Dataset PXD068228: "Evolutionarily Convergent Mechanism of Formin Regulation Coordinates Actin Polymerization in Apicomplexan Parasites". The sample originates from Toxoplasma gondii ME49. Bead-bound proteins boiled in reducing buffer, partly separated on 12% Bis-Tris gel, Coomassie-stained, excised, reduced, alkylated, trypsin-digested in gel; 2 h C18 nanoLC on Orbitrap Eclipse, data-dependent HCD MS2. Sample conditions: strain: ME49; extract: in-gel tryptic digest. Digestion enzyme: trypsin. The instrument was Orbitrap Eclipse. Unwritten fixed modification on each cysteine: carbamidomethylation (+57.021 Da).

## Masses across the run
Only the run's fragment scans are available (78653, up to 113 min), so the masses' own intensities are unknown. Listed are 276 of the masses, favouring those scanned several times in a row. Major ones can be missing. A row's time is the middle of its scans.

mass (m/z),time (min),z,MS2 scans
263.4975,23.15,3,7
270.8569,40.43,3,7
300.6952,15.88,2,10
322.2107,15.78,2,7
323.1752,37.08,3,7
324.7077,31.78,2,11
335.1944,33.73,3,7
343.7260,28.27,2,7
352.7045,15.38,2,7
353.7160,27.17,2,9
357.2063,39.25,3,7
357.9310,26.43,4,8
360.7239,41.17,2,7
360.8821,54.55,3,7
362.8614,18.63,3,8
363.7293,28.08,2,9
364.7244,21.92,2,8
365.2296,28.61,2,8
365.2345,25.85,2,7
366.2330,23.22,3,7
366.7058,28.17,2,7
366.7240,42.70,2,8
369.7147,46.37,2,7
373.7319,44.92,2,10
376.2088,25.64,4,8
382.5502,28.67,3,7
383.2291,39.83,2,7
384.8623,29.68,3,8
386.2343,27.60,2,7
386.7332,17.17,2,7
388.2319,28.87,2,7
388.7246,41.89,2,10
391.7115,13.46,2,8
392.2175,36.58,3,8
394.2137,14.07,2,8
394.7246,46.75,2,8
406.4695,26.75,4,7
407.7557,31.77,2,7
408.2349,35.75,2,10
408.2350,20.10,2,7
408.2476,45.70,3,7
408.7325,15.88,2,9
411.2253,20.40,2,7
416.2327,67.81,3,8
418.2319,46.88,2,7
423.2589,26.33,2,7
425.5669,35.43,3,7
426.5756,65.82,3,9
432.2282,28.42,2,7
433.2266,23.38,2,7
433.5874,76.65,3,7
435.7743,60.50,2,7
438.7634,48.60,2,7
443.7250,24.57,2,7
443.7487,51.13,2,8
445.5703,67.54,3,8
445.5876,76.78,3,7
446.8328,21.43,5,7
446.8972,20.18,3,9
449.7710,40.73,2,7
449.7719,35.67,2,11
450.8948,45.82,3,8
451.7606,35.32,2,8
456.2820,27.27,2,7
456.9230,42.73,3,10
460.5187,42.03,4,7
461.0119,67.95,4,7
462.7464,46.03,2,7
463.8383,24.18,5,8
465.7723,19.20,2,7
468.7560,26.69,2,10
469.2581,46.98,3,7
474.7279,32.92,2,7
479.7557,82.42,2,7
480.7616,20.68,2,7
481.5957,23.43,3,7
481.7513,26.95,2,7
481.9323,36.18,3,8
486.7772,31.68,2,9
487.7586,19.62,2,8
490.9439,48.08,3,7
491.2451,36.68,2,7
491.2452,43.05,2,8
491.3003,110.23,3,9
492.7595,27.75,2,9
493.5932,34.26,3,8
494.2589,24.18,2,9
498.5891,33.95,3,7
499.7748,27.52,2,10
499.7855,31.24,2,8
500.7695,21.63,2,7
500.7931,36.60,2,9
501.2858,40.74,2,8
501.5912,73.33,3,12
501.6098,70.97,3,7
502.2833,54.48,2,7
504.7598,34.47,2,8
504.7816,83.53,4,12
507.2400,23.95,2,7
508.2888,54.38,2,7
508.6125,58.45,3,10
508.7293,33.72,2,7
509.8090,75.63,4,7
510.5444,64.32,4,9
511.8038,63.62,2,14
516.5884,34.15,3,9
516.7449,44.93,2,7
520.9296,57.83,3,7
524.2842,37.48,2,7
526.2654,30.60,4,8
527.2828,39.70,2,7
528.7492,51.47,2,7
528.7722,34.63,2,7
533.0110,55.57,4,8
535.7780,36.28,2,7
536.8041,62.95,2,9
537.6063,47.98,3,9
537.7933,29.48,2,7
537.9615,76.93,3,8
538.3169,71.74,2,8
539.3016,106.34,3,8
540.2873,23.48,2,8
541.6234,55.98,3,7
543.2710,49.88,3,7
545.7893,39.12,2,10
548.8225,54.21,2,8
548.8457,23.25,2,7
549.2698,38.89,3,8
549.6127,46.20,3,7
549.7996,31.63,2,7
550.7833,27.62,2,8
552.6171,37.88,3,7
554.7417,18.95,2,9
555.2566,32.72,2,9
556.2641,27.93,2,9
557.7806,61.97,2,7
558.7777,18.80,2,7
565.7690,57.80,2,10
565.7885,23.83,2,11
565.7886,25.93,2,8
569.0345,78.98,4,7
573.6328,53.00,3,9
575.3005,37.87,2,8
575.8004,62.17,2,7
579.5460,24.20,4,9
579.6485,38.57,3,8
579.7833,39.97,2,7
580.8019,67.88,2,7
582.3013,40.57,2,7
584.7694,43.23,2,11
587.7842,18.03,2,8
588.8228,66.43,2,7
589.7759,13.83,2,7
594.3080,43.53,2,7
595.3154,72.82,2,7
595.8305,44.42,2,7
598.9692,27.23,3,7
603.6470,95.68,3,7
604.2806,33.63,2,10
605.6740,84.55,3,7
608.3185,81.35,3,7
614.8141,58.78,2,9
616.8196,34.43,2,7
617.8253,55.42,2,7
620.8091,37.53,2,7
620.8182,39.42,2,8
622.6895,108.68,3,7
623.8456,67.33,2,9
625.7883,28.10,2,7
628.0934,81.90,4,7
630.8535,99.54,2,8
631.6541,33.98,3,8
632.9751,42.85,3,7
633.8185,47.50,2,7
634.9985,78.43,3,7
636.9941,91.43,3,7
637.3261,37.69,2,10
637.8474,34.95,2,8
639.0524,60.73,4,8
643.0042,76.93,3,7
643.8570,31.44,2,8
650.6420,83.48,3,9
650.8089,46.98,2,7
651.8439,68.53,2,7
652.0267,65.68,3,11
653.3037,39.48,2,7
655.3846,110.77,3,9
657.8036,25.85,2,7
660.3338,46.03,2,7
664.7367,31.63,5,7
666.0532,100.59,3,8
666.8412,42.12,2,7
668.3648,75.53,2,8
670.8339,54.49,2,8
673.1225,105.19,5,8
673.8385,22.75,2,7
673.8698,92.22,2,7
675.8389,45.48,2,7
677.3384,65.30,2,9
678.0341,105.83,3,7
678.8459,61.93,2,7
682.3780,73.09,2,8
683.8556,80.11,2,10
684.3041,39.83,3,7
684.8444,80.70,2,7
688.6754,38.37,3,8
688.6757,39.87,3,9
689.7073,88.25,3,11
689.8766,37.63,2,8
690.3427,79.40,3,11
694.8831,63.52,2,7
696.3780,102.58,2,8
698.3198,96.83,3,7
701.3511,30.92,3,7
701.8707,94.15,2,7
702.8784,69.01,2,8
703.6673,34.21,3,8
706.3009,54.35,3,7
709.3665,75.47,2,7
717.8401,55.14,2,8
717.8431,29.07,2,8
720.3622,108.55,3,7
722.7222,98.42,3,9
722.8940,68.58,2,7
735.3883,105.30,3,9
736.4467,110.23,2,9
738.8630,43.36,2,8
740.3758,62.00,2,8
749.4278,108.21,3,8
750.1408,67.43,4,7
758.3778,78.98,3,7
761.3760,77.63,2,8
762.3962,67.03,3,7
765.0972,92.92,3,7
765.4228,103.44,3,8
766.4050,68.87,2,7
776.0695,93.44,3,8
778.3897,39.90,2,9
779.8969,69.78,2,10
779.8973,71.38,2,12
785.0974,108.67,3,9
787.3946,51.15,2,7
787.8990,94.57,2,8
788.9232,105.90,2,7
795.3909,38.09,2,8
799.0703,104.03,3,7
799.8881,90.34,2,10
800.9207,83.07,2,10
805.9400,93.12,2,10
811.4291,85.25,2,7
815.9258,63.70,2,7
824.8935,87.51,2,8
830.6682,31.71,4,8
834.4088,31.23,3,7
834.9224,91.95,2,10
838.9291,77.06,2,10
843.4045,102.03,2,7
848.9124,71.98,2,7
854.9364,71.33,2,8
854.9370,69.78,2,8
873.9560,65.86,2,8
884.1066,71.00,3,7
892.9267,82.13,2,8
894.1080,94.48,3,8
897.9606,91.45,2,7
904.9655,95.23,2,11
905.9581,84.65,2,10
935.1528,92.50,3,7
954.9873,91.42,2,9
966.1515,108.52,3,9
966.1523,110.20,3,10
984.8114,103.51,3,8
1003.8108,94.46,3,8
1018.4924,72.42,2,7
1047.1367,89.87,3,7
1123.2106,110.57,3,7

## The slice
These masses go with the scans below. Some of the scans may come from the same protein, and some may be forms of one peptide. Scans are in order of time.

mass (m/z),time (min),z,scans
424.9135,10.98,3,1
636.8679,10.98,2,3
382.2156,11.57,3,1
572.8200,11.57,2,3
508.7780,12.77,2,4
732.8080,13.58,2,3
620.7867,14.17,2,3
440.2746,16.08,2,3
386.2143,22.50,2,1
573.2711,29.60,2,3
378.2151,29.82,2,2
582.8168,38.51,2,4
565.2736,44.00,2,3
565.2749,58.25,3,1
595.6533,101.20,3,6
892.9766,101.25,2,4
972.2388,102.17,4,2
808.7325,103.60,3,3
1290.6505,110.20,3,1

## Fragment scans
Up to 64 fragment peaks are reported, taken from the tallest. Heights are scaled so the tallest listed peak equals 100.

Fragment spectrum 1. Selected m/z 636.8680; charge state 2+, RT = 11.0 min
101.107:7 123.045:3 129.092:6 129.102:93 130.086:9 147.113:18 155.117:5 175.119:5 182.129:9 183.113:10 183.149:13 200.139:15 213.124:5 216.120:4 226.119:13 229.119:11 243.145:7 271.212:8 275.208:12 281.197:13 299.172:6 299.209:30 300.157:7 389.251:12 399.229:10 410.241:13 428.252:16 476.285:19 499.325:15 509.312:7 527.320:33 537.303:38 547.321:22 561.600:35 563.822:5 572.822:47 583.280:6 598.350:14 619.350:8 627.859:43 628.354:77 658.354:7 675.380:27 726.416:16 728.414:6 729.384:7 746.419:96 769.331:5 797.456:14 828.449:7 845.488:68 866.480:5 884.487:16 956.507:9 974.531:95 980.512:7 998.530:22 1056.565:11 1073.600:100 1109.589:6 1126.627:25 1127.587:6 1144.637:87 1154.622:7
Rank 1: KAVEVAQASNKK
How sure: very high, 99%
Protein: Nuclear factor NF3 (TGME49_260440, A0A125YQM3)
Fragment annotation: y10 = 1073.600; y7 = 746.419; y9 = 974.531; y1-H2O = 129.102; y11 = 1144.637; precursor-NH3++ = 628.354; y8 = 845.488; y11++ = 572.822; precursor-H2O++ = 627.859; y10++ = 537.303; b5 = 527.320; b3 = 299.209; y6 = 675.380; b11 = 1126.627; y5 = 547.321; b10 = 998.530; y4 = 476.285; y1 = 147.113; b4 = 428.252; b7 = 726.416; b9 = 884.487; a5 = 499.325; b2 = 200.139; b8 = 797.456; b3-H2O = 281.197; b4-H2O = 410.241; y3 = 389.251; y2 = 275.208; y10-NH3 = 1056.565; internal VE = 229.119; b8++ = 399.229; b2-NH3 = 183.113; b2-H2O = 182.129; y1-NH3 = 130.086; a3 = 271.212; y6-NH3 = 658.354; b10-H2O = 980.512; b5-H2O = 509.312; internal NK = 243.145; y7-NH3 = 729.384; a1 = 101.107; internal AVE = 300.157; b11-NH3 = 1109.589; y7-H2O = 728.414; internal VAQ = 299.172; b11++ = 563.822; b9-H2O = 866.480

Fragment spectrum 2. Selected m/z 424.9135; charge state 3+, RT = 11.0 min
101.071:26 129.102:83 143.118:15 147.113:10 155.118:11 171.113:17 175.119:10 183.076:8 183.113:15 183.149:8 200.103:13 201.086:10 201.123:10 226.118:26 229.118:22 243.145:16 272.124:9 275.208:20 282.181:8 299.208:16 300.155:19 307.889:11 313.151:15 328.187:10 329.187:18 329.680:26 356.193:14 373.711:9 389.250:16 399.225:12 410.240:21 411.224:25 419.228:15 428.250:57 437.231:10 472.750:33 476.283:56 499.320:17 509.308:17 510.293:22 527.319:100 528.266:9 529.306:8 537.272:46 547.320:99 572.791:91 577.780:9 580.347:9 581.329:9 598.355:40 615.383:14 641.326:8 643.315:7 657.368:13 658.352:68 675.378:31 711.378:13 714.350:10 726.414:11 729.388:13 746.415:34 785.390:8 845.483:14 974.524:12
Same neutral mass as scan 1, in a different charge state and at about the same time. Recurring here: scan 1's y2, y3, y4, y5, y6, y7, y8 and y9.
Rank 1: KAVEVAQASNKK
How sure: very high, 99%
Protein: Nuclear factor NF3 (TGME49_260440, A0A125YQM3)
Fragment annotation: b5 = 527.319; y5 = 547.320; y1-H2O = 129.102; y6-NH3 = 658.352; b4 = 428.250; y4 = 476.283; b6 = 598.355; y7 = 746.415; y6 = 675.378; y6-NH3++ = 329.680; Q immonium = 101.071; b4-NH3 = 411.224; internal VE = 229.118; b5-NH3 = 510.293; b4-H2O = 410.240; y2 = 275.208; internal AVE = 300.155; y6-H2O++ = 329.187; b5-H2O = 509.308; internal AV = 171.113; a5 = 499.320; y3 = 389.250; b3 = 299.208; internal NK = 243.145; internal AV-CO = 143.118; b2-NH3 = 183.113; y8 = 845.483; internal AQ = 200.103; y6-H2O = 657.368; y7-NH3 = 729.388; b8++ = 399.225; y9 = 974.524; b7 = 726.414; y1 = 147.113; internal VEV = 328.187; internal VE-CO = 201.123; b6-H2O = 580.347; y7++ = 373.711; b6-NH3 = 581.329; y5-H2O = 529.306; b3-NH3 = 282.181

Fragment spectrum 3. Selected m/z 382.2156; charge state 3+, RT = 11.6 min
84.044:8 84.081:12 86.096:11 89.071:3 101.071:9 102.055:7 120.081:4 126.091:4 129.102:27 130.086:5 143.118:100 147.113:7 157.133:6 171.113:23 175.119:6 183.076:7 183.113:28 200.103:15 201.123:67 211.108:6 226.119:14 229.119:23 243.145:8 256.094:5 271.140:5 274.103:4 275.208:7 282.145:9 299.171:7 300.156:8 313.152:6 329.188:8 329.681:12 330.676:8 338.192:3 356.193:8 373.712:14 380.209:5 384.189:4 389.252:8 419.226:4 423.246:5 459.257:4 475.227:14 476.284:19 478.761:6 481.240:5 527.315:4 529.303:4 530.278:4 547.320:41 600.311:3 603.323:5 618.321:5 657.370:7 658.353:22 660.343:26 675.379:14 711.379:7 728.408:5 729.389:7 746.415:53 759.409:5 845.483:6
Relative to scan 2, the neutral mass is about 128.09 Da lighter. The peaks in common include that scan's y2, y3, y4, y5, y6, y7, y7++ and y8. Shifted by that mass: that scan's b3 to 171.113 (b2 here), b4 to 300.156 (b3 here).
Rank 1: AVEVAQASNKK
How sure: very high, 99%
Protein: Nuclear factor NF3 (TGME49_260440, A0A125YQM3)
Fragment annotation: a2 = 143.118; internal VE-CO = 201.123; y7 = 746.415; y5 = 547.320; y1-H2O = 129.102; b2 = 171.113; internal VE = 229.119; y6-NH3 = 658.353; y4 = 476.284; internal AQ = 200.103; y6 = 675.379; y7++ = 373.712; y6-NH3++ = 329.681; K-NH3 immonium = 84.081; Q immonium = 101.071; b3-H2O = 282.145; b3 = 300.156; y3 = 389.252; E-H2O immonium = 84.044; internal NK = 243.145; y6-H2O++ = 329.188; y2 = 275.208; y7-NH3 = 729.389; y6-H2O = 657.370; E immonium = 102.055; internal VAQ = 299.171; y1 = 147.113; internal VE-H2O = 211.108; y8 = 845.483; y9-H2O++ = 478.761; y8++ = 423.246; y1-NH3 = 130.086; y7-H2O = 728.408; internal AQA = 271.140; y4-NH3 = 459.257; y6++ = 338.192
Probable second peptide in the scan: LASDVGKGNER/3 at m/z 382.54, with y1 = 175.119; y4 = 475.227; y5 = 603.323; y6 = 660.343; y7 = 759.409

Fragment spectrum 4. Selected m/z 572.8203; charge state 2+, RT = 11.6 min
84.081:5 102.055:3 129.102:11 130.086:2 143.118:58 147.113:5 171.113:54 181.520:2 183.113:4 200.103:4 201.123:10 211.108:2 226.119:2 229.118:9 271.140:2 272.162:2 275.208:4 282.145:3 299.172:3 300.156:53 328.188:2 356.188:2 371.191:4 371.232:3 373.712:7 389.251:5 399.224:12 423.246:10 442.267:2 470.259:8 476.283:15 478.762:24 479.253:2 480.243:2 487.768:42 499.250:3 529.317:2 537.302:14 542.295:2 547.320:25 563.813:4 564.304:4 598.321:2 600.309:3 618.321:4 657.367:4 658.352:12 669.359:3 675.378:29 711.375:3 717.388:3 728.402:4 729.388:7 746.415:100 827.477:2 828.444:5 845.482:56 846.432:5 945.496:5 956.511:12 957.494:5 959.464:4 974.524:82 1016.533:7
The same neutral mass as scan 3, at another charge and at about the same time. Shared peaks include scan 3's y3, y4, y5, y6, y7, y7++, y8 and y8++.
Rank 1: AVEVAQASNKK
How sure: very high, 99%
Protein: Nuclear factor NF3 (TGME49_260440, A0A125YQM3)
Fragment annotation: y7 = 746.415; y9 = 974.524; a2 = 143.118; y8 = 845.482; b2 = 171.113; b3 = 300.156; y9++ = 487.768; y6 = 675.378; y5 = 547.320; y9-H2O++ = 478.762; y4 = 476.283; y10++ = 537.302; y9-H2O = 956.511; b4 = 399.224; y6-NH3 = 658.352; y1-H2O = 129.102; internal VE-CO = 201.123; y8++ = 423.246; internal VE = 229.118; b5 = 470.259; y7++ = 373.712; y7-NH3 = 729.388; y9-NH3 = 957.494; K-NH3 immonium = 84.081; y1 = 147.113; y3 = 389.251; precursor-H2O++ = 563.813; y6-H2O = 657.367; y7-H2O = 728.402; precursor-NH3++ = 564.304; y2 = 275.208; internal AQ = 200.103; a4 = 371.232; b3-H2O = 282.145; b7 = 669.359; E immonium = 102.055; internal VAQ = 299.172; a5 = 442.267; y8-H2O = 827.477; internal VE-H2O = 211.108; internal AQA = 271.140; b6 = 598.321; y1-NH3 = 130.086; y9-NH3++ = 479.253; a3 = 272.162; internal VEV = 328.188

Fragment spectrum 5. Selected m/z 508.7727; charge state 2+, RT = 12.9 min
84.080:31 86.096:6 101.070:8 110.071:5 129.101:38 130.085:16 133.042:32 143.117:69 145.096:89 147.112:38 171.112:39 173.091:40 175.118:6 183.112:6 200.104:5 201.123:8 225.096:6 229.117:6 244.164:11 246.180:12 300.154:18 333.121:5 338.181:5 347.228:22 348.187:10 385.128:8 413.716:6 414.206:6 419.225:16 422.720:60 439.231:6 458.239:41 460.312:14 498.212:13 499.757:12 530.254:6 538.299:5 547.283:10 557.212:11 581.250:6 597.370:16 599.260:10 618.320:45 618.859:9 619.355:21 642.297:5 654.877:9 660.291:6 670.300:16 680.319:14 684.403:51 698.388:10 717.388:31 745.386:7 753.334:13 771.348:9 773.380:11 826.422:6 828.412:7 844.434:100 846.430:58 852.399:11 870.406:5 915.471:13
Against scan 3, this peptide measures about 128.09 Da lighter. Recurring here: that scan's b2, b3 and y1. Moved by the same mass: scan 3's y4 to 348.187 (y3 here), y5 to 419.225 (y4 here), y6 to 547.283 (y5 here), y7 to 618.320 (y6 here), y8 to 717.388 (y7 here).
Rank 1: AVEVAQASNK
How sure: very high, 99%
Protein: Nuclear factor NF3 (TGME49_260440, A0A125YQM3)
Fragment annotation: a2 = 143.117; y8 = 846.430; y6 = 618.320; b2 = 171.112; y1-H2O = 129.101; y1 = 147.112; y7 = 717.388; K-NH3 immonium = 84.080; b3 = 300.154; y1-NH3 = 130.085; y4 = 419.225; y3 = 348.187; y5 = 547.283; Q immonium = 101.070; y8-H2O = 828.412; y5-NH3 = 530.254
Probable second peptide in the scan: TACSHITVK/2 at m/z 508.76, with b2 = 173.091; y2 = 246.180; b3 = 333.121; y3 = 347.228; y4 = 460.312; b5 = 557.212; y5 = 597.370; b6 = 670.300; y6 = 684.403; b7 = 771.348; y7 = 844.434; b8 = 870.406; y8 = 915.471

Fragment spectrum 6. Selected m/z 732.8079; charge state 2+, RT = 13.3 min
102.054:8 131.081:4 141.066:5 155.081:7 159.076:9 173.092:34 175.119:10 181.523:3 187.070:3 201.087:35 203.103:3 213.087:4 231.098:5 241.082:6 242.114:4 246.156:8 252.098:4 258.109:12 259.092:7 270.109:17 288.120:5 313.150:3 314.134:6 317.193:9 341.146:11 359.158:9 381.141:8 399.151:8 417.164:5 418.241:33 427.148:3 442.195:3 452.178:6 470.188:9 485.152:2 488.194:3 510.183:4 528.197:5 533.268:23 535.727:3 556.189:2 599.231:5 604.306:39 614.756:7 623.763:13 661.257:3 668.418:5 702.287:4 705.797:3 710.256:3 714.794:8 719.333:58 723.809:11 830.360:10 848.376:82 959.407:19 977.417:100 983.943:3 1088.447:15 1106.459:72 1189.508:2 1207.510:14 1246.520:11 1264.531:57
Rank 1: AEGTEEEDADTAAR
How sure: very high, 99%
Protein: Transmembrane protein (TGME49_237015, S8ET88)
Fragment annotation: y9 = 977.417; y8 = 848.376; y10 = 1106.459; y7 = 719.333; y12 = 1264.531; y6 = 604.306; b2 = 201.087; a2 = 173.092; y4 = 418.241; y5 = 533.268; y9-H2O = 959.407; internal EGT-H2O = 270.109; y10-H2O = 1088.447; y11 = 1207.510; y12-H2O++ = 623.763; b3 = 258.109; y12-H2O = 1246.520; b4-H2O = 341.146; precursor-H2O++ = 723.809; y8-H2O = 830.360; y1 = 175.119; y3 = 317.193; b5-H2O = 470.188; b4 = 359.158; internal GT = 159.076; y2 = 246.156; E immonium = 102.054; internal EE = 259.092; internal EE-H2O = 241.082; internal GT-H2O = 141.066; internal EGT = 288.120; internal TE = 231.098; internal EGTE = 417.164; b6-H2O = 599.231; internal GT-CO = 131.081; internal TE-H2O = 213.087; b5 = 488.194; internal EG = 187.070; internal TE-CO = 203.103; y11-H2O = 1189.508

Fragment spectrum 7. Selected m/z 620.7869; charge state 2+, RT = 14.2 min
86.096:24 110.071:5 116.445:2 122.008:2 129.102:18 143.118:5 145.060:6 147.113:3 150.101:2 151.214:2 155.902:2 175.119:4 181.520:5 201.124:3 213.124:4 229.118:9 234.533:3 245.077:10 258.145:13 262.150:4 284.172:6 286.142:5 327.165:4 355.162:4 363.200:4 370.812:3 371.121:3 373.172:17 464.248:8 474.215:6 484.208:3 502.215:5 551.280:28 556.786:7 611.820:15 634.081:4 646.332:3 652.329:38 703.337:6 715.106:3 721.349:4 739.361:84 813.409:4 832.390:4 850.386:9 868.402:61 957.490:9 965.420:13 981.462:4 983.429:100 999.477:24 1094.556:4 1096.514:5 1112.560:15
Rank 1: SGLDESTSTTSR
How sure: very high, 99%
Protein: Transmembrane protein (TGME49_237015, S8ET88)
Fragment annotation: y9 = 983.429; y7 = 739.361; y8 = 868.402; y6 = 652.329; y5 = 551.280; L/I immonium = 86.096; b4 = 373.172; y9-H2O = 965.420; b3 = 258.145; internal DE = 245.077; y8-H2O = 850.386; internal LD = 229.118; y4 = 464.248; b2 = 145.060; internal GLD = 286.142; y10 = 1096.514; b5 = 502.215; y7-H2O = 721.349; b4-H2O = 355.162; y3 = 363.200; y2 = 262.150; y1 = 175.119; b5-H2O = 484.208; internal LD-CO = 201.124
Probable second peptide in the scan: KLGEELGTEHK/2 at m/z 620.83, with y1 = 147.113; y2 = 284.172; y7 = 813.409; b9 = 957.490; y9 = 999.477; b10 = 1094.556; y10 = 1112.560

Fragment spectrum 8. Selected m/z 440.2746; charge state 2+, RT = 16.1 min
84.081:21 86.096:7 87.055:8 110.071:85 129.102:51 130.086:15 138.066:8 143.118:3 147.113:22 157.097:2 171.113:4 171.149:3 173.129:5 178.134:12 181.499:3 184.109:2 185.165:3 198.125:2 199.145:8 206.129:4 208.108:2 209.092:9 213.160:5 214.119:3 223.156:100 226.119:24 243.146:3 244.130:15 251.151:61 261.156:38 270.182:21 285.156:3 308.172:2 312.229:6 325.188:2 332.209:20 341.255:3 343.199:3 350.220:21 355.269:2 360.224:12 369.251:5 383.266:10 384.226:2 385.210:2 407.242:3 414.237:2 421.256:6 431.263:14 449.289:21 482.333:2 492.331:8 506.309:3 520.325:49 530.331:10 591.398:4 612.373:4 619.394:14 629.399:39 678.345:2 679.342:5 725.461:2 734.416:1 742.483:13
Rank 1: HIPTK(+42.05)GGK
How sure: high, 85%
Protein: Nuclear factor NF3 (TGME49_260440, A0A125YQM3)
Fragment annotation: a2 = 223.156; H immonium = 110.071; b2 = 251.151; y1-H2O = 129.102; y6 = 629.399; y3 = 261.156; y1 = 147.113; K-NH3 immonium = 84.081; y3-NH3 = 244.130; y1-NH3 = 130.086; b5 = 619.394; y7 = 742.483; L/I immonium = 86.096; internal PTK(+42.05) = 369.251; a5 = 591.398; y6-NH3 = 612.373; y3-H2O = 243.146; internal IPTK(+42.05) = 482.333; y7-NH3 = 725.461

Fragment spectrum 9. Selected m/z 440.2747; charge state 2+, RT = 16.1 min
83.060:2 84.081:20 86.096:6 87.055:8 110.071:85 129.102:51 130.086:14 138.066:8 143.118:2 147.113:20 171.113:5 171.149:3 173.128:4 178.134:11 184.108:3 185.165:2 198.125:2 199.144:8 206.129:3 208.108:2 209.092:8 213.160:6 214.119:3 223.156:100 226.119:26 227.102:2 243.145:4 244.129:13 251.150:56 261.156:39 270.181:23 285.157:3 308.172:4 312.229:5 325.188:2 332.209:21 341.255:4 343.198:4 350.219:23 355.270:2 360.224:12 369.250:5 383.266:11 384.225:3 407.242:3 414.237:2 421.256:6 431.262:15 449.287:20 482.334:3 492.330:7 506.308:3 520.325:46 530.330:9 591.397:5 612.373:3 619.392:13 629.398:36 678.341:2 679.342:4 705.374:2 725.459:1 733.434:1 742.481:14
The same precursor as scan 8 and at about the same time. The peaks in common include that scan's b2, b5, y1, y3, y6 and y7.
Rank 1: HIPTK(+42.05)GGK
How sure: high, 85%
Protein: Nuclear factor NF3 (TGME49_260440, A0A125YQM3)
Fragment annotation: a2 = 223.156; H immonium = 110.071; b2 = 251.150; y1-H2O = 129.102; y3 = 261.156; y6 = 629.398; K-NH3 immonium = 84.081; y1 = 147.113; y1-NH3 = 130.086; y7 = 742.481; b5 = 619.392; y3-NH3 = 244.129; L/I immonium = 86.096; internal PTK(+42.05) = 369.250; a5 = 591.397; y3-H2O = 243.145; y6-NH3 = 612.373; internal IPTK(+42.05) = 482.334; b7 = 733.434; y7-NH3 = 725.459

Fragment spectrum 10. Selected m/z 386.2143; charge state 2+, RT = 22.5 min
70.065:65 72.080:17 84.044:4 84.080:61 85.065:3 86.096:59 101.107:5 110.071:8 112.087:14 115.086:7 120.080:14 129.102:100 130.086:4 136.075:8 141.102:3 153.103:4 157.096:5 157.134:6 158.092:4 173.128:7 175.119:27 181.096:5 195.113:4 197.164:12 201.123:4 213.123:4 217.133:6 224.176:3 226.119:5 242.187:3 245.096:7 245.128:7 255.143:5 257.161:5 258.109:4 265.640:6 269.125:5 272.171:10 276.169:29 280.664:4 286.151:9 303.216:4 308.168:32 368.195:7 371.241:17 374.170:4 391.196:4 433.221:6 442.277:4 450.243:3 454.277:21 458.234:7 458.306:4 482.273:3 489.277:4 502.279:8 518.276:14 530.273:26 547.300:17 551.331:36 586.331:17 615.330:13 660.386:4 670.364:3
Rank 1: GVPM(+15.99)VPR
How sure: very high, 99%
Protein: Transmembrane protein (TGME49_237015, S8ET88)
Fragment annotation: a2 = 129.102; P immonium = 70.065; y5-CH4SO = 551.331; y5++ = 308.168; y5-CH4SO++ = 276.169; y1 = 175.119; y4-CH4SO = 454.277; y3 = 371.241; V immonium = 72.080; R-NH3 immonium = 112.087; y4 = 518.276; y5 = 615.330; y2 = 272.171; y2-NH3 = 255.143; b2 = 157.096; y1-NH3 = 158.092

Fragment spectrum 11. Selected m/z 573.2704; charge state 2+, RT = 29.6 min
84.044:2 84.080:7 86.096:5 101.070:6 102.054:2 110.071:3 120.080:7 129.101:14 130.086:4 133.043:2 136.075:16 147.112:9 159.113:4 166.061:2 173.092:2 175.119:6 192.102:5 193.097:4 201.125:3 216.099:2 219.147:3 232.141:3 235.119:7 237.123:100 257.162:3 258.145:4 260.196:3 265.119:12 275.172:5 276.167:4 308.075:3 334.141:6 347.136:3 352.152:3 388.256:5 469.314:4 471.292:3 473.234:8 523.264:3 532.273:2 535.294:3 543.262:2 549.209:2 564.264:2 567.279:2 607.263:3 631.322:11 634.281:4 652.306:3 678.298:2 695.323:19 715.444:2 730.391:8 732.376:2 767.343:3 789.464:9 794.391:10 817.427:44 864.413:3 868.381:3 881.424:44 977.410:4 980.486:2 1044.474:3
Rank 1: TYSVCM(+15.99)LQK
How sure: very high, 99%
Protein: Nuclear factor NF3 (TGME49_260440, A0A125YQM3)
Fragment annotation: a2 = 237.123; y7 = 881.424; y7-CH4SO = 817.427; y5 = 695.323; Y immonium = 136.075; y1-H2O = 129.101; b2 = 265.119; y5-CH4SO = 631.322; y6 = 794.391; y1 = 147.112; y6-CH4SO = 730.391; K-NH3 immonium = 84.080; b3-H2O = 334.141; Q immonium = 101.070; y2 = 275.172; y3 = 388.256; L/I immonium = 86.096; y1-NH3 = 130.086; y2-NH3 = 258.145; b3 = 352.152; y4-CH4SO = 471.292; internal CM(+15.99) = 308.075; y4 = 535.294; y2-H2O = 257.162; y5-NH3 = 678.298; Q-NH3 immonium = 84.044; y8-CH4SO = 980.486; precursor-H2O++ = 564.264; C(cam) immonium = 133.043

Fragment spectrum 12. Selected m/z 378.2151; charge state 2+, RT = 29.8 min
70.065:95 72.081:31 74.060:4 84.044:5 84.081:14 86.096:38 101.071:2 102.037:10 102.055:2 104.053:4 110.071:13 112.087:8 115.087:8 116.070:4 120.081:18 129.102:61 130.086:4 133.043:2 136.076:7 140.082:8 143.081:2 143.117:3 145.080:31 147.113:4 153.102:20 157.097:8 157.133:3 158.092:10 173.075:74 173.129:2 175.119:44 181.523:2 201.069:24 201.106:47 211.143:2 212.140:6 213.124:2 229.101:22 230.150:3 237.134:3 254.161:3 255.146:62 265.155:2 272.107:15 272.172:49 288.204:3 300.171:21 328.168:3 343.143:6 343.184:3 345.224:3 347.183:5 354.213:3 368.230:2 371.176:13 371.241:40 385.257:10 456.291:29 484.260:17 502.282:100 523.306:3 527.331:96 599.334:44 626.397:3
Compared with scan 10, this peptide measures about 16.00 Da lighter. The peaks in common include scan 10's b2, y1, y2 and y3. Shifted by that mass, divided by the ion's charge: that scan's y4 to 502.282, y5 to 599.334, y5++ to 300.171.
Rank 1: GVPMVPR
How sure: very high, 99%
Protein: Transmembrane protein (TGME49_237015, S8ET88)
Fragment annotation: y4 = 502.282; P immonium = 70.065; y2-NH3 = 255.146; a2 = 129.102; y2 = 272.172; internal PM-CO = 201.106; y1 = 175.119; y5 = 599.334; y3 = 371.241; V immonium = 72.081; internal PM = 229.101; y5++ = 300.171; b5 = 484.260; y1-NH3 = 158.092; R-NH3 immonium = 112.087; b2 = 157.097; M immonium = 104.053; y3-NH3 = 354.213; internal VPM = 328.168; y2-H2O = 254.161

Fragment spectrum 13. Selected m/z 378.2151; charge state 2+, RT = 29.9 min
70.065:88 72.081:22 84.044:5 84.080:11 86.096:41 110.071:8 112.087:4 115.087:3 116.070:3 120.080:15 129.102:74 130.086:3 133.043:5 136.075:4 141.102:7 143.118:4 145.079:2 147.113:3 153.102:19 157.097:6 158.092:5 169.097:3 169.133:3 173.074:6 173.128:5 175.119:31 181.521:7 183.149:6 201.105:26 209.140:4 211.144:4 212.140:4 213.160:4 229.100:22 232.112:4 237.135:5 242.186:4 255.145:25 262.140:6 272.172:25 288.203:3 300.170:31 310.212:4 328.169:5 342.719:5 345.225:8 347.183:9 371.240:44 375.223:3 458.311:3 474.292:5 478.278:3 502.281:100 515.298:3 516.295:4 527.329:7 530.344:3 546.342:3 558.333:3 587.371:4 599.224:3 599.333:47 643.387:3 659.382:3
Same precursor as scan 12 and at about the same time. The peaks in common include that scan's b2, y1, y2, y3, y4, y5 and y5++.
Rank 1: GVPMVPR
How sure: very high, 98%
Protein: Transmembrane protein (TGME49_237015, S8ET88)
Fragment annotation: y4 = 502.281; P immonium = 70.065; a2 = 129.102; y5 = 599.333; y3 = 371.240; y1 = 175.119; y5++ = 300.170; internal PM-CO = 201.105; y2 = 272.172; y2-NH3 = 255.145; V immonium = 72.081; internal PM = 229.100; b2 = 157.097; internal VPM = 328.169; y1-NH3 = 158.092; R-NH3 immonium = 112.087

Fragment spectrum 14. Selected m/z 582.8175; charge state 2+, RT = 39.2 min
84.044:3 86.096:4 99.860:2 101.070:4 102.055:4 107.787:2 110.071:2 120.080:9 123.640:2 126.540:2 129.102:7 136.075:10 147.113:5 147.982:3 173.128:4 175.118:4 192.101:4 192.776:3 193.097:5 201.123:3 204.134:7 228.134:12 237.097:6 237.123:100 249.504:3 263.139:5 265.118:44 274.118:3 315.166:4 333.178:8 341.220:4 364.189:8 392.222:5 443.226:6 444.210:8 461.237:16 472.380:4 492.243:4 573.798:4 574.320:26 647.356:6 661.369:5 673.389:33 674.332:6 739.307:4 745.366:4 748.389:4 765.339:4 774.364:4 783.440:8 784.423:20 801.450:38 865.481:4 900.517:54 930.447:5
Rank 1: TYVQVIQEGK
How sure: very high, 99%
Protein: Nuclear factor NF3 (TGME49_260440, A0A125YQM3)
Fragment annotation: a2 = 237.123; y8 = 900.517; b2 = 265.118; y7 = 801.450; y6 = 673.389; y5 = 574.320; y7-NH3 = 784.423; y4 = 461.237; internal VQ = 228.134; Y immonium = 136.075; y7-H2O = 783.440; y3 = 333.178; b3 = 364.189; y4-NH3 = 444.210; y1-H2O = 129.102; y2 = 204.134; y4-H2O = 443.226; internal YV = 263.139; y7-H2O++ = 392.222; y1 = 147.113; y3-H2O = 315.166; Q immonium = 101.070; internal QVI = 341.220; L/I immonium = 86.096; E immonium = 102.055; b4 = 492.243; E-H2O immonium = 84.044

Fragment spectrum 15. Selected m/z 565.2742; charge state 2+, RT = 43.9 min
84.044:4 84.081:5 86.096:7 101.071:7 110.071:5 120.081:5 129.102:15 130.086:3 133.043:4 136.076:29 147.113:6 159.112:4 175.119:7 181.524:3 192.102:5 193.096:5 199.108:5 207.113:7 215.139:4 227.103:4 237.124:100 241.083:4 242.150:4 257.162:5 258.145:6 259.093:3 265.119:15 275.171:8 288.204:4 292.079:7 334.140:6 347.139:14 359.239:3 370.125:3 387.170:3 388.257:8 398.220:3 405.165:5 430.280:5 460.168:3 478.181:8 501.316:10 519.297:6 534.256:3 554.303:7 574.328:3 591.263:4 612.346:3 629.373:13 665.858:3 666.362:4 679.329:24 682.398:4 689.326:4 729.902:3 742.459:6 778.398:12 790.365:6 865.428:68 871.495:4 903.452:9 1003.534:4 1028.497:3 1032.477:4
Relative to scan 11, the neutral mass is about 15.99 Da lighter. Shared peaks include scan 11's b2, y1, y2 and y3. Moved by the same mass: scan 11's y4 to 519.297, y5 to 679.329, y6 to 778.398, y7 to 865.428.
Rank 1: TYSVCMLQK
How sure: very high, 99%
Protein: Nuclear factor NF3 (TGME49_260440, A0A125YQM3)
Fragment annotation: a2 = 237.124; y7 = 865.428; Y immonium = 136.076; y5 = 679.329; y1-H2O = 129.102; b2 = 265.119; internal SVC = 347.139; y6 = 778.398; y3 = 388.257; y2 = 275.171; internal SVCM = 478.181; L/I immonium = 86.096; internal CM = 292.079; Q immonium = 101.071; b3-H2O = 334.140; y1 = 147.113; y2-NH3 = 258.145; y4 = 519.297; K-NH3 immonium = 84.081; internal CML = 405.165; y2-H2O = 257.162; internal LQ = 242.150; C(cam) immonium = 133.043; Q-NH3 immonium = 84.044; y1-NH3 = 130.086; y8 = 1028.497

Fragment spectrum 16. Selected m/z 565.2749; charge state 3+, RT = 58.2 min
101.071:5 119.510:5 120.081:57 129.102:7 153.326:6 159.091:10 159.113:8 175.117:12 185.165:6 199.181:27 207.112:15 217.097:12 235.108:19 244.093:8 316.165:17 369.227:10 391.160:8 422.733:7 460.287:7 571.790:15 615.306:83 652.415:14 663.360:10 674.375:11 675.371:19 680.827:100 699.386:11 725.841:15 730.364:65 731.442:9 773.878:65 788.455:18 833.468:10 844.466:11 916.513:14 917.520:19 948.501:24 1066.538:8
Rank 1: FSVMSWQSSERPPR
How sure: very high, 99%
Protein: Transmembrane protein (TGME49_237015, S8ET88)
Fragment annotation: y11++ = 680.827; y10++ = 615.306; y12++ = 730.364; y13++ = 773.878; F immonium = 120.081; b2 = 235.108; b3-H2O = 316.165; a2 = 207.112; y9++ = 571.790; y1 = 175.117; b2-H2O = 217.097; W immonium = 159.091; y3 = 369.227; Q immonium = 101.071

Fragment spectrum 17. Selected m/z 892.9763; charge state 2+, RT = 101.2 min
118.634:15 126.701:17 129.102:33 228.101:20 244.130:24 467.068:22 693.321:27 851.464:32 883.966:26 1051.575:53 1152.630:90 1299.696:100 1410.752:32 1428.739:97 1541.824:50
Rank 1: DKLEFTSLDLFLSTR
How sure: high, 90%
Protein: Nuclear factor NF3 (TGME49_260440, A0A125YQM3)
Fragment annotation: y11 = 1299.696; y12 = 1428.739; y10 = 1152.630; y9 = 1051.575; y13 = 1541.824; y7 = 851.464; precursor-H2O++ = 883.966; b2 = 244.130

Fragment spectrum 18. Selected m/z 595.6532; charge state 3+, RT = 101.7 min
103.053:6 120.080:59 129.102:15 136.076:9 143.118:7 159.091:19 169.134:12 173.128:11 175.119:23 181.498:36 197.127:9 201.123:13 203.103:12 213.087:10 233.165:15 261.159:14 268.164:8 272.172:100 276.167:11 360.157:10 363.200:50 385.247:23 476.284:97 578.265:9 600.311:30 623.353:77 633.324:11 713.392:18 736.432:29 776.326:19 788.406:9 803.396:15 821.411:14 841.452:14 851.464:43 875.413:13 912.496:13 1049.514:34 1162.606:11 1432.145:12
Rank 1: DKLEFTSLDLFLSTR
How sure: very high, 99%
Protein: Nuclear factor NF3 (TGME49_260440, A0A125YQM3)
Fragment annotation: y4 = 476.284; y5 = 623.353; F immonium = 120.080; y3 = 363.200; y7 = 851.464; b9 = 1049.514; y6 = 736.432; y1 = 175.119; b7-H2O = 803.396; internal LF-CO = 233.165; internal LF = 261.159; b7 = 821.411; internal SL = 201.123; b10 = 1162.606; b5 = 633.324; y2 = 276.167; internal SL-CO = 173.128
Probable second peptide in the scan: TEWPDFVAQIVNDPR/3 at m/z 596.30, with y2 = 272.172; y5 = 600.311; y6 = 713.392; b6 = 776.326; y7 = 841.452; y8 = 912.496

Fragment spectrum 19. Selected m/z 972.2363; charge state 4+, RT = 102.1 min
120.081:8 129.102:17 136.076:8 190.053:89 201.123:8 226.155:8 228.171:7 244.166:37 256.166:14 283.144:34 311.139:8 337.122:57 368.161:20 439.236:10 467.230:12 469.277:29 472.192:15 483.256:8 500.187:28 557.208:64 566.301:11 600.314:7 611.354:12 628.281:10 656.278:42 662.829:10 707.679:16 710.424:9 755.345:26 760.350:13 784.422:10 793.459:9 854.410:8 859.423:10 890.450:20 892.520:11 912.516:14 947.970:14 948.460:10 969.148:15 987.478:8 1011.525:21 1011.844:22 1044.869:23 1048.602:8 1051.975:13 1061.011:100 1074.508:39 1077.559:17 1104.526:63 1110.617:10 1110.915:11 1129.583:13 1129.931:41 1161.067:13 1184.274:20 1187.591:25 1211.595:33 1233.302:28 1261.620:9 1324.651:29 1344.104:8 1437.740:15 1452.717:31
Rank 1: (+42.01)-M(+15.99)FYGVVVKPGQTVTLSPEDGGEVLHLSQVCMPQPK
How sure: very high, 99%
Protein: Nuclear factor NF3 (TGME49_260440, A0A125YQM3)
Fragment annotation: y19++ = 1061.011; b1 = 190.053; b4 = 557.208; y20++ = 1104.526; b2 = 337.122; b5 = 656.278; y9 = 1074.508; y2 = 244.166; internal FY-CO = 283.144; y22++ = 1211.595; y27++ = 1452.717; y11 = 1324.651; y4 = 469.277; b3 = 500.187; b6 = 755.345; y10 = 1187.591; y16++ = 890.450; internal FYG = 368.161; y30+++ = 1077.559; y1-H2O = 129.102; y19+++ = 707.679; a3 = 472.192; y12 = 1437.740; internal GVV = 256.166; y17++ = 947.970; y6 = 760.350; y32+++ = 1129.583; y21++ = 1161.067; internal FYGV = 467.230; y11++ = 662.829; y7 = 859.423; a5 = 628.281; F immonium = 120.081; internal PGQTV = 483.256; y2-H2O = 226.155; internal FY = 311.139; Y immonium = 136.076; y8 = 987.478; b7 = 854.410; internal TV = 201.123; internal VK = 228.171; y5 = 600.314

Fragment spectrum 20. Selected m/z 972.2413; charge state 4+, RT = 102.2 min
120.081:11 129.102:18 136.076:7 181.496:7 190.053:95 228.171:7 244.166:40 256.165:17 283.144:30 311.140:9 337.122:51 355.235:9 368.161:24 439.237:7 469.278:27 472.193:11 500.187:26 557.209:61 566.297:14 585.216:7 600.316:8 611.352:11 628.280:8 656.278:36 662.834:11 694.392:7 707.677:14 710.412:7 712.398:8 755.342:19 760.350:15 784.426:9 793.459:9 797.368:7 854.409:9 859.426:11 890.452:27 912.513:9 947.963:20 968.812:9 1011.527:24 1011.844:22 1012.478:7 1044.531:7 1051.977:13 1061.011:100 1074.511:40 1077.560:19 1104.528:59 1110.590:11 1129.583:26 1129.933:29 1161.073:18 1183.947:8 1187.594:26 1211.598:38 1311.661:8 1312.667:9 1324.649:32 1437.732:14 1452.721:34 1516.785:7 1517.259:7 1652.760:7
The same precursor as scan 19 and at about the same time. Shared peaks include scan 19's y19++, y19+++, y20++, y21++, y22++, y27++, y30+++ and y32+++.
Rank 1: (+42.01)-M(+15.99)FYGVVVKPGQTVTLSPEDGGEVLHLSQVCMPQPK
How sure: very high, 99%
Protein: Nuclear factor NF3 (TGME49_260440, A0A125YQM3)
Fragment annotation: y19++ = 1061.011; b1 = 190.053; b4 = 557.209; y20++ = 1104.528; b2 = 337.122; y9 = 1074.511; y2 = 244.166; y22++ = 1211.598; b5 = 656.278; y27++ = 1452.721; y11 = 1324.649; internal PGQ = 283.144; y4 = 469.278; y16++ = 890.452; y10 = 1187.594; y32+++ = 1129.583; b3 = 500.187; internal FYG = 368.161; y28+++ = 1011.527; y17++ = 947.963; y30+++ = 1077.560; b6 = 755.342; y21++ = 1161.073; y1-H2O = 129.102; internal GVV = 256.165; y6 = 760.350; y12 = 1437.732; y19+++ = 707.677; y11++ = 662.834; a3 = 472.193; F immonium = 120.081; y31+++ = 1110.590; y7 = 859.426; b7 = 854.409; internal FY = 311.140; internal GVVV = 355.235; y27+++ = 968.812; y5 = 600.316; y33+++ = 1183.947; y24++ = 1311.661; a5 = 628.280; Y immonium = 136.076; y29+++ = 1044.531; y28++ = 1516.785; internal PEDGGE = 585.216; internal VK = 228.171; y18++ = 1012.478

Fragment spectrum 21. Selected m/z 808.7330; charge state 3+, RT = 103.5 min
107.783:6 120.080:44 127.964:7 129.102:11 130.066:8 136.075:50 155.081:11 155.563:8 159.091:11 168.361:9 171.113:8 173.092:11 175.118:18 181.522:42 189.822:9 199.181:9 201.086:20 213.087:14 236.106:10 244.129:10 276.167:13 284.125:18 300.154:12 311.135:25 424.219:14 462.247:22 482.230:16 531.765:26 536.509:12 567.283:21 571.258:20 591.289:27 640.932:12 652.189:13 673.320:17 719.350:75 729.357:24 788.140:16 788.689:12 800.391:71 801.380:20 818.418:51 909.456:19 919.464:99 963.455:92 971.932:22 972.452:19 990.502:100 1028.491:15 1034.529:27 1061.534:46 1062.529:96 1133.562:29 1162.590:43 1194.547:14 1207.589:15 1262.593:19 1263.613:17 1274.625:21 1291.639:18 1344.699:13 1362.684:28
Rank 1: SRENLEAYVAETAATVQEWTR
How sure: very high, 99%
Protein: Transmembrane protein (TGME49_237015, S8ET88)
Fragment annotation: y8 = 990.502; y7 = 919.464; b9 = 1062.529; b8 = 963.455; y5 = 719.350; b7 = 800.391; y6 = 818.418; Y immonium = 136.075; y9 = 1061.534; y10 = 1162.590; b10 = 1133.562; a9 = 1034.529; y4 = 591.289; b9++ = 531.765; b6 = 729.357; y3 = 462.247; b10++ = 567.283; internal EA = 201.086; b11 = 1262.593; y1 = 175.118; y11 = 1291.639; b12-H2O++ = 673.320; b8++ = 482.230; y2 = 276.167; internal VAE = 300.154; internal TA = 173.092; W immonium = 159.091; internal TA-H2O = 155.081; internal TAA = 244.129; internal VA = 171.113

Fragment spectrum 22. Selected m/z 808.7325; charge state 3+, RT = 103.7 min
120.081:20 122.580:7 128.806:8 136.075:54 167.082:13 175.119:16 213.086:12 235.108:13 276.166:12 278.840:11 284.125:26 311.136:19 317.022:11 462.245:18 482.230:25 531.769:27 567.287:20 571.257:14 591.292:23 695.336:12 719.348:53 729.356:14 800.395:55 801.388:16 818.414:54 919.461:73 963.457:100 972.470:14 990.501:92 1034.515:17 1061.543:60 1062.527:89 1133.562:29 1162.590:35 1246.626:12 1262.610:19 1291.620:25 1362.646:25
Same precursor as scan 21 and at about the same time. Shared peaks include that scan's y4, y5, y6, y7, y8, y9, y10 and y11.
Rank 1: SRENLEAYVAETAATVQEWTR
How sure: very high, 99%
Protein: Transmembrane protein (TGME49_237015, S8ET88)
Fragment annotation: b8 = 963.457; y8 = 990.501; b9 = 1062.527; y7 = 919.461; y9 = 1061.543; b7 = 800.395; y6 = 818.414; Y immonium = 136.075; y5 = 719.348; y10 = 1162.590; b10 = 1133.562; b9++ = 531.769; y12 = 1362.646; y11 = 1291.620; b8++ = 482.230; y4 = 591.292; b10++ = 567.287; b11 = 1262.610; y3 = 462.245; y6-NH3 = 801.388; y1 = 175.119; b6 = 729.356; b4-H2O++ = 235.108; y2 = 276.166

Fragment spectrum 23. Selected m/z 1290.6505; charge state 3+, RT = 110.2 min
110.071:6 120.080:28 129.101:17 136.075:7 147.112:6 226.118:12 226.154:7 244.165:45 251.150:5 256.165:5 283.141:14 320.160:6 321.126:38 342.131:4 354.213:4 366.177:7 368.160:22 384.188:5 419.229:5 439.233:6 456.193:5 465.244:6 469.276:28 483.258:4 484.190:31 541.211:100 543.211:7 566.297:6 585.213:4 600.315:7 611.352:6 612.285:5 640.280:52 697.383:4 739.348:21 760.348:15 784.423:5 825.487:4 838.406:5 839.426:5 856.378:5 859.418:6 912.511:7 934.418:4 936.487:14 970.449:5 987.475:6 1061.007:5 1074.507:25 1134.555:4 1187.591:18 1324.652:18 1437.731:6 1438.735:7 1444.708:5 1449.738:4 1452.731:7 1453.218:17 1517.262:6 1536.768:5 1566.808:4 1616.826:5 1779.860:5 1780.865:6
Relative to scan 19, the neutral mass is about 15.99 Da lighter. Recurring here: that scan's y6, y7, y8, y9, y10, y11, y12 and y19++. Shifted by that mass: that scan's b3 to 484.190, b4 to 541.211, b5 to 640.280, b6 to 739.348.
Rank 1: (+42.01)-MFYGVVVKPGQTVTLSPEDGGEVLHLSQVCMPQPK
How sure: very high, 99%
Protein: Nuclear factor NF3 (TGME49_260440, A0A125YQM3)
Fragment annotation: b4 = 541.211; b5 = 640.280; y2 = 244.165; b2 = 321.126; b3 = 484.190; y4 = 469.276; F immonium = 120.080; y9 = 1074.507; internal FYG = 368.160; b6 = 739.348; y10 = 1187.591; y11 = 1324.652; y1-H2O = 129.101; y6 = 760.348; internal PGQ = 283.141; internal PQ = 226.118; Y immonium = 136.075; y2-H2O = 226.154; y5 = 600.315; y12 isotope = 1438.735; H immonium = 110.071; internal YGV = 320.160; y8 = 987.475; y12 = 1437.731; y1 = 147.112; y7 = 859.418; internal GVV = 256.165; a3 = 456.193; y8-NH3 = 970.449; internal PGQT = 384.188; y19++ = 1061.007; a5 = 612.285; internal LH = 251.150; internal YGVV = 419.229; y3-H2O = 354.213; internal PGQTV = 483.258; internal PEDGGE = 585.213; internal PED = 342.131

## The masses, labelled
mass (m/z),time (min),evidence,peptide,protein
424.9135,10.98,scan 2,KAVEVAQASNKK,Nuclear factor NF3 (A0A125YQM3)
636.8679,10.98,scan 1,KAVEVAQASNKK,Nuclear factor NF3 (A0A125YQM3)
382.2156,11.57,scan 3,AVEVAQASNKK,Nuclear factor NF3 (A0A125YQM3)
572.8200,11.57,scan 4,AVEVAQASNKK,Nuclear factor NF3 (A0A125YQM3)
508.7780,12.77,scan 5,AVEVAQASNK,Nuclear factor NF3 (A0A125YQM3)
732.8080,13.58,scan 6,AEGTEEEDADTAAR,Transmembrane protein (S8ET88)
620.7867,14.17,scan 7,SGLDESTSTTSR,Transmembrane protein (S8ET88)
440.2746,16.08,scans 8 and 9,HIPTK(+42.05)GGK,Nuclear factor NF3 (A0A125YQM3)
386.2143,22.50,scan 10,GVPM(+15.99)VPR,Transmembrane protein (S8ET88)
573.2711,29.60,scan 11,TYSVCM(+15.99)LQK,Nuclear factor NF3 (A0A125YQM3)
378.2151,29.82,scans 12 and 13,GVPMVPR,Transmembrane protein (S8ET88)
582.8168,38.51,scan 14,TYVQVIQEGK,Nuclear factor NF3 (A0A125YQM3)
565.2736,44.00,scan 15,TYSVCMLQK,Nuclear factor NF3 (A0A125YQM3)
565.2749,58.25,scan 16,FSVMSWQSSERPPR,Transmembrane protein (S8ET88)
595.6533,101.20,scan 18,DKLEFTSLDLFLSTR,Nuclear factor NF3 (A0A125YQM3)
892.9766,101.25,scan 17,DKLEFTSLDLFLSTR,Nuclear factor NF3 (A0A125YQM3)
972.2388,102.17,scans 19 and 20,(+42.01)-M(+15.99)FYGVVVKPGQTVTLSPEDGGEVLHLSQVCMPQPK,Nuclear factor NF3 (A0A125YQM3)
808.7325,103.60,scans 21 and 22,SRENLEAYVAETAATVQEWTR,Transmembrane protein (S8ET88)
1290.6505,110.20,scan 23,(+42.01)-MFYGVVVKPGQTVTLSPEDGGEVLHLSQVCMPQPK,Nuclear factor NF3 (A0A125YQM3)

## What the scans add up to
- Scans 1, 2, 3, 4, 5, 8, 9, 11, 14, 15, 17, 18, 19, 20 and 23: 8 peptides of Nuclear factor NF3 (TGME49_260440, A0A125YQM3). These scans cover residues 1-35, 40-73, 124-131 and 226-237 of its 311 residues.
- Scans 6, 7, 10, 12, 13, 16, 21 and 22: 5 peptides of Transmembrane protein (TGME49_237015, S8ET88). These scans cover residues 82-93, 105-118, 150-170, 185-198 and 220-226 of its 264 residues.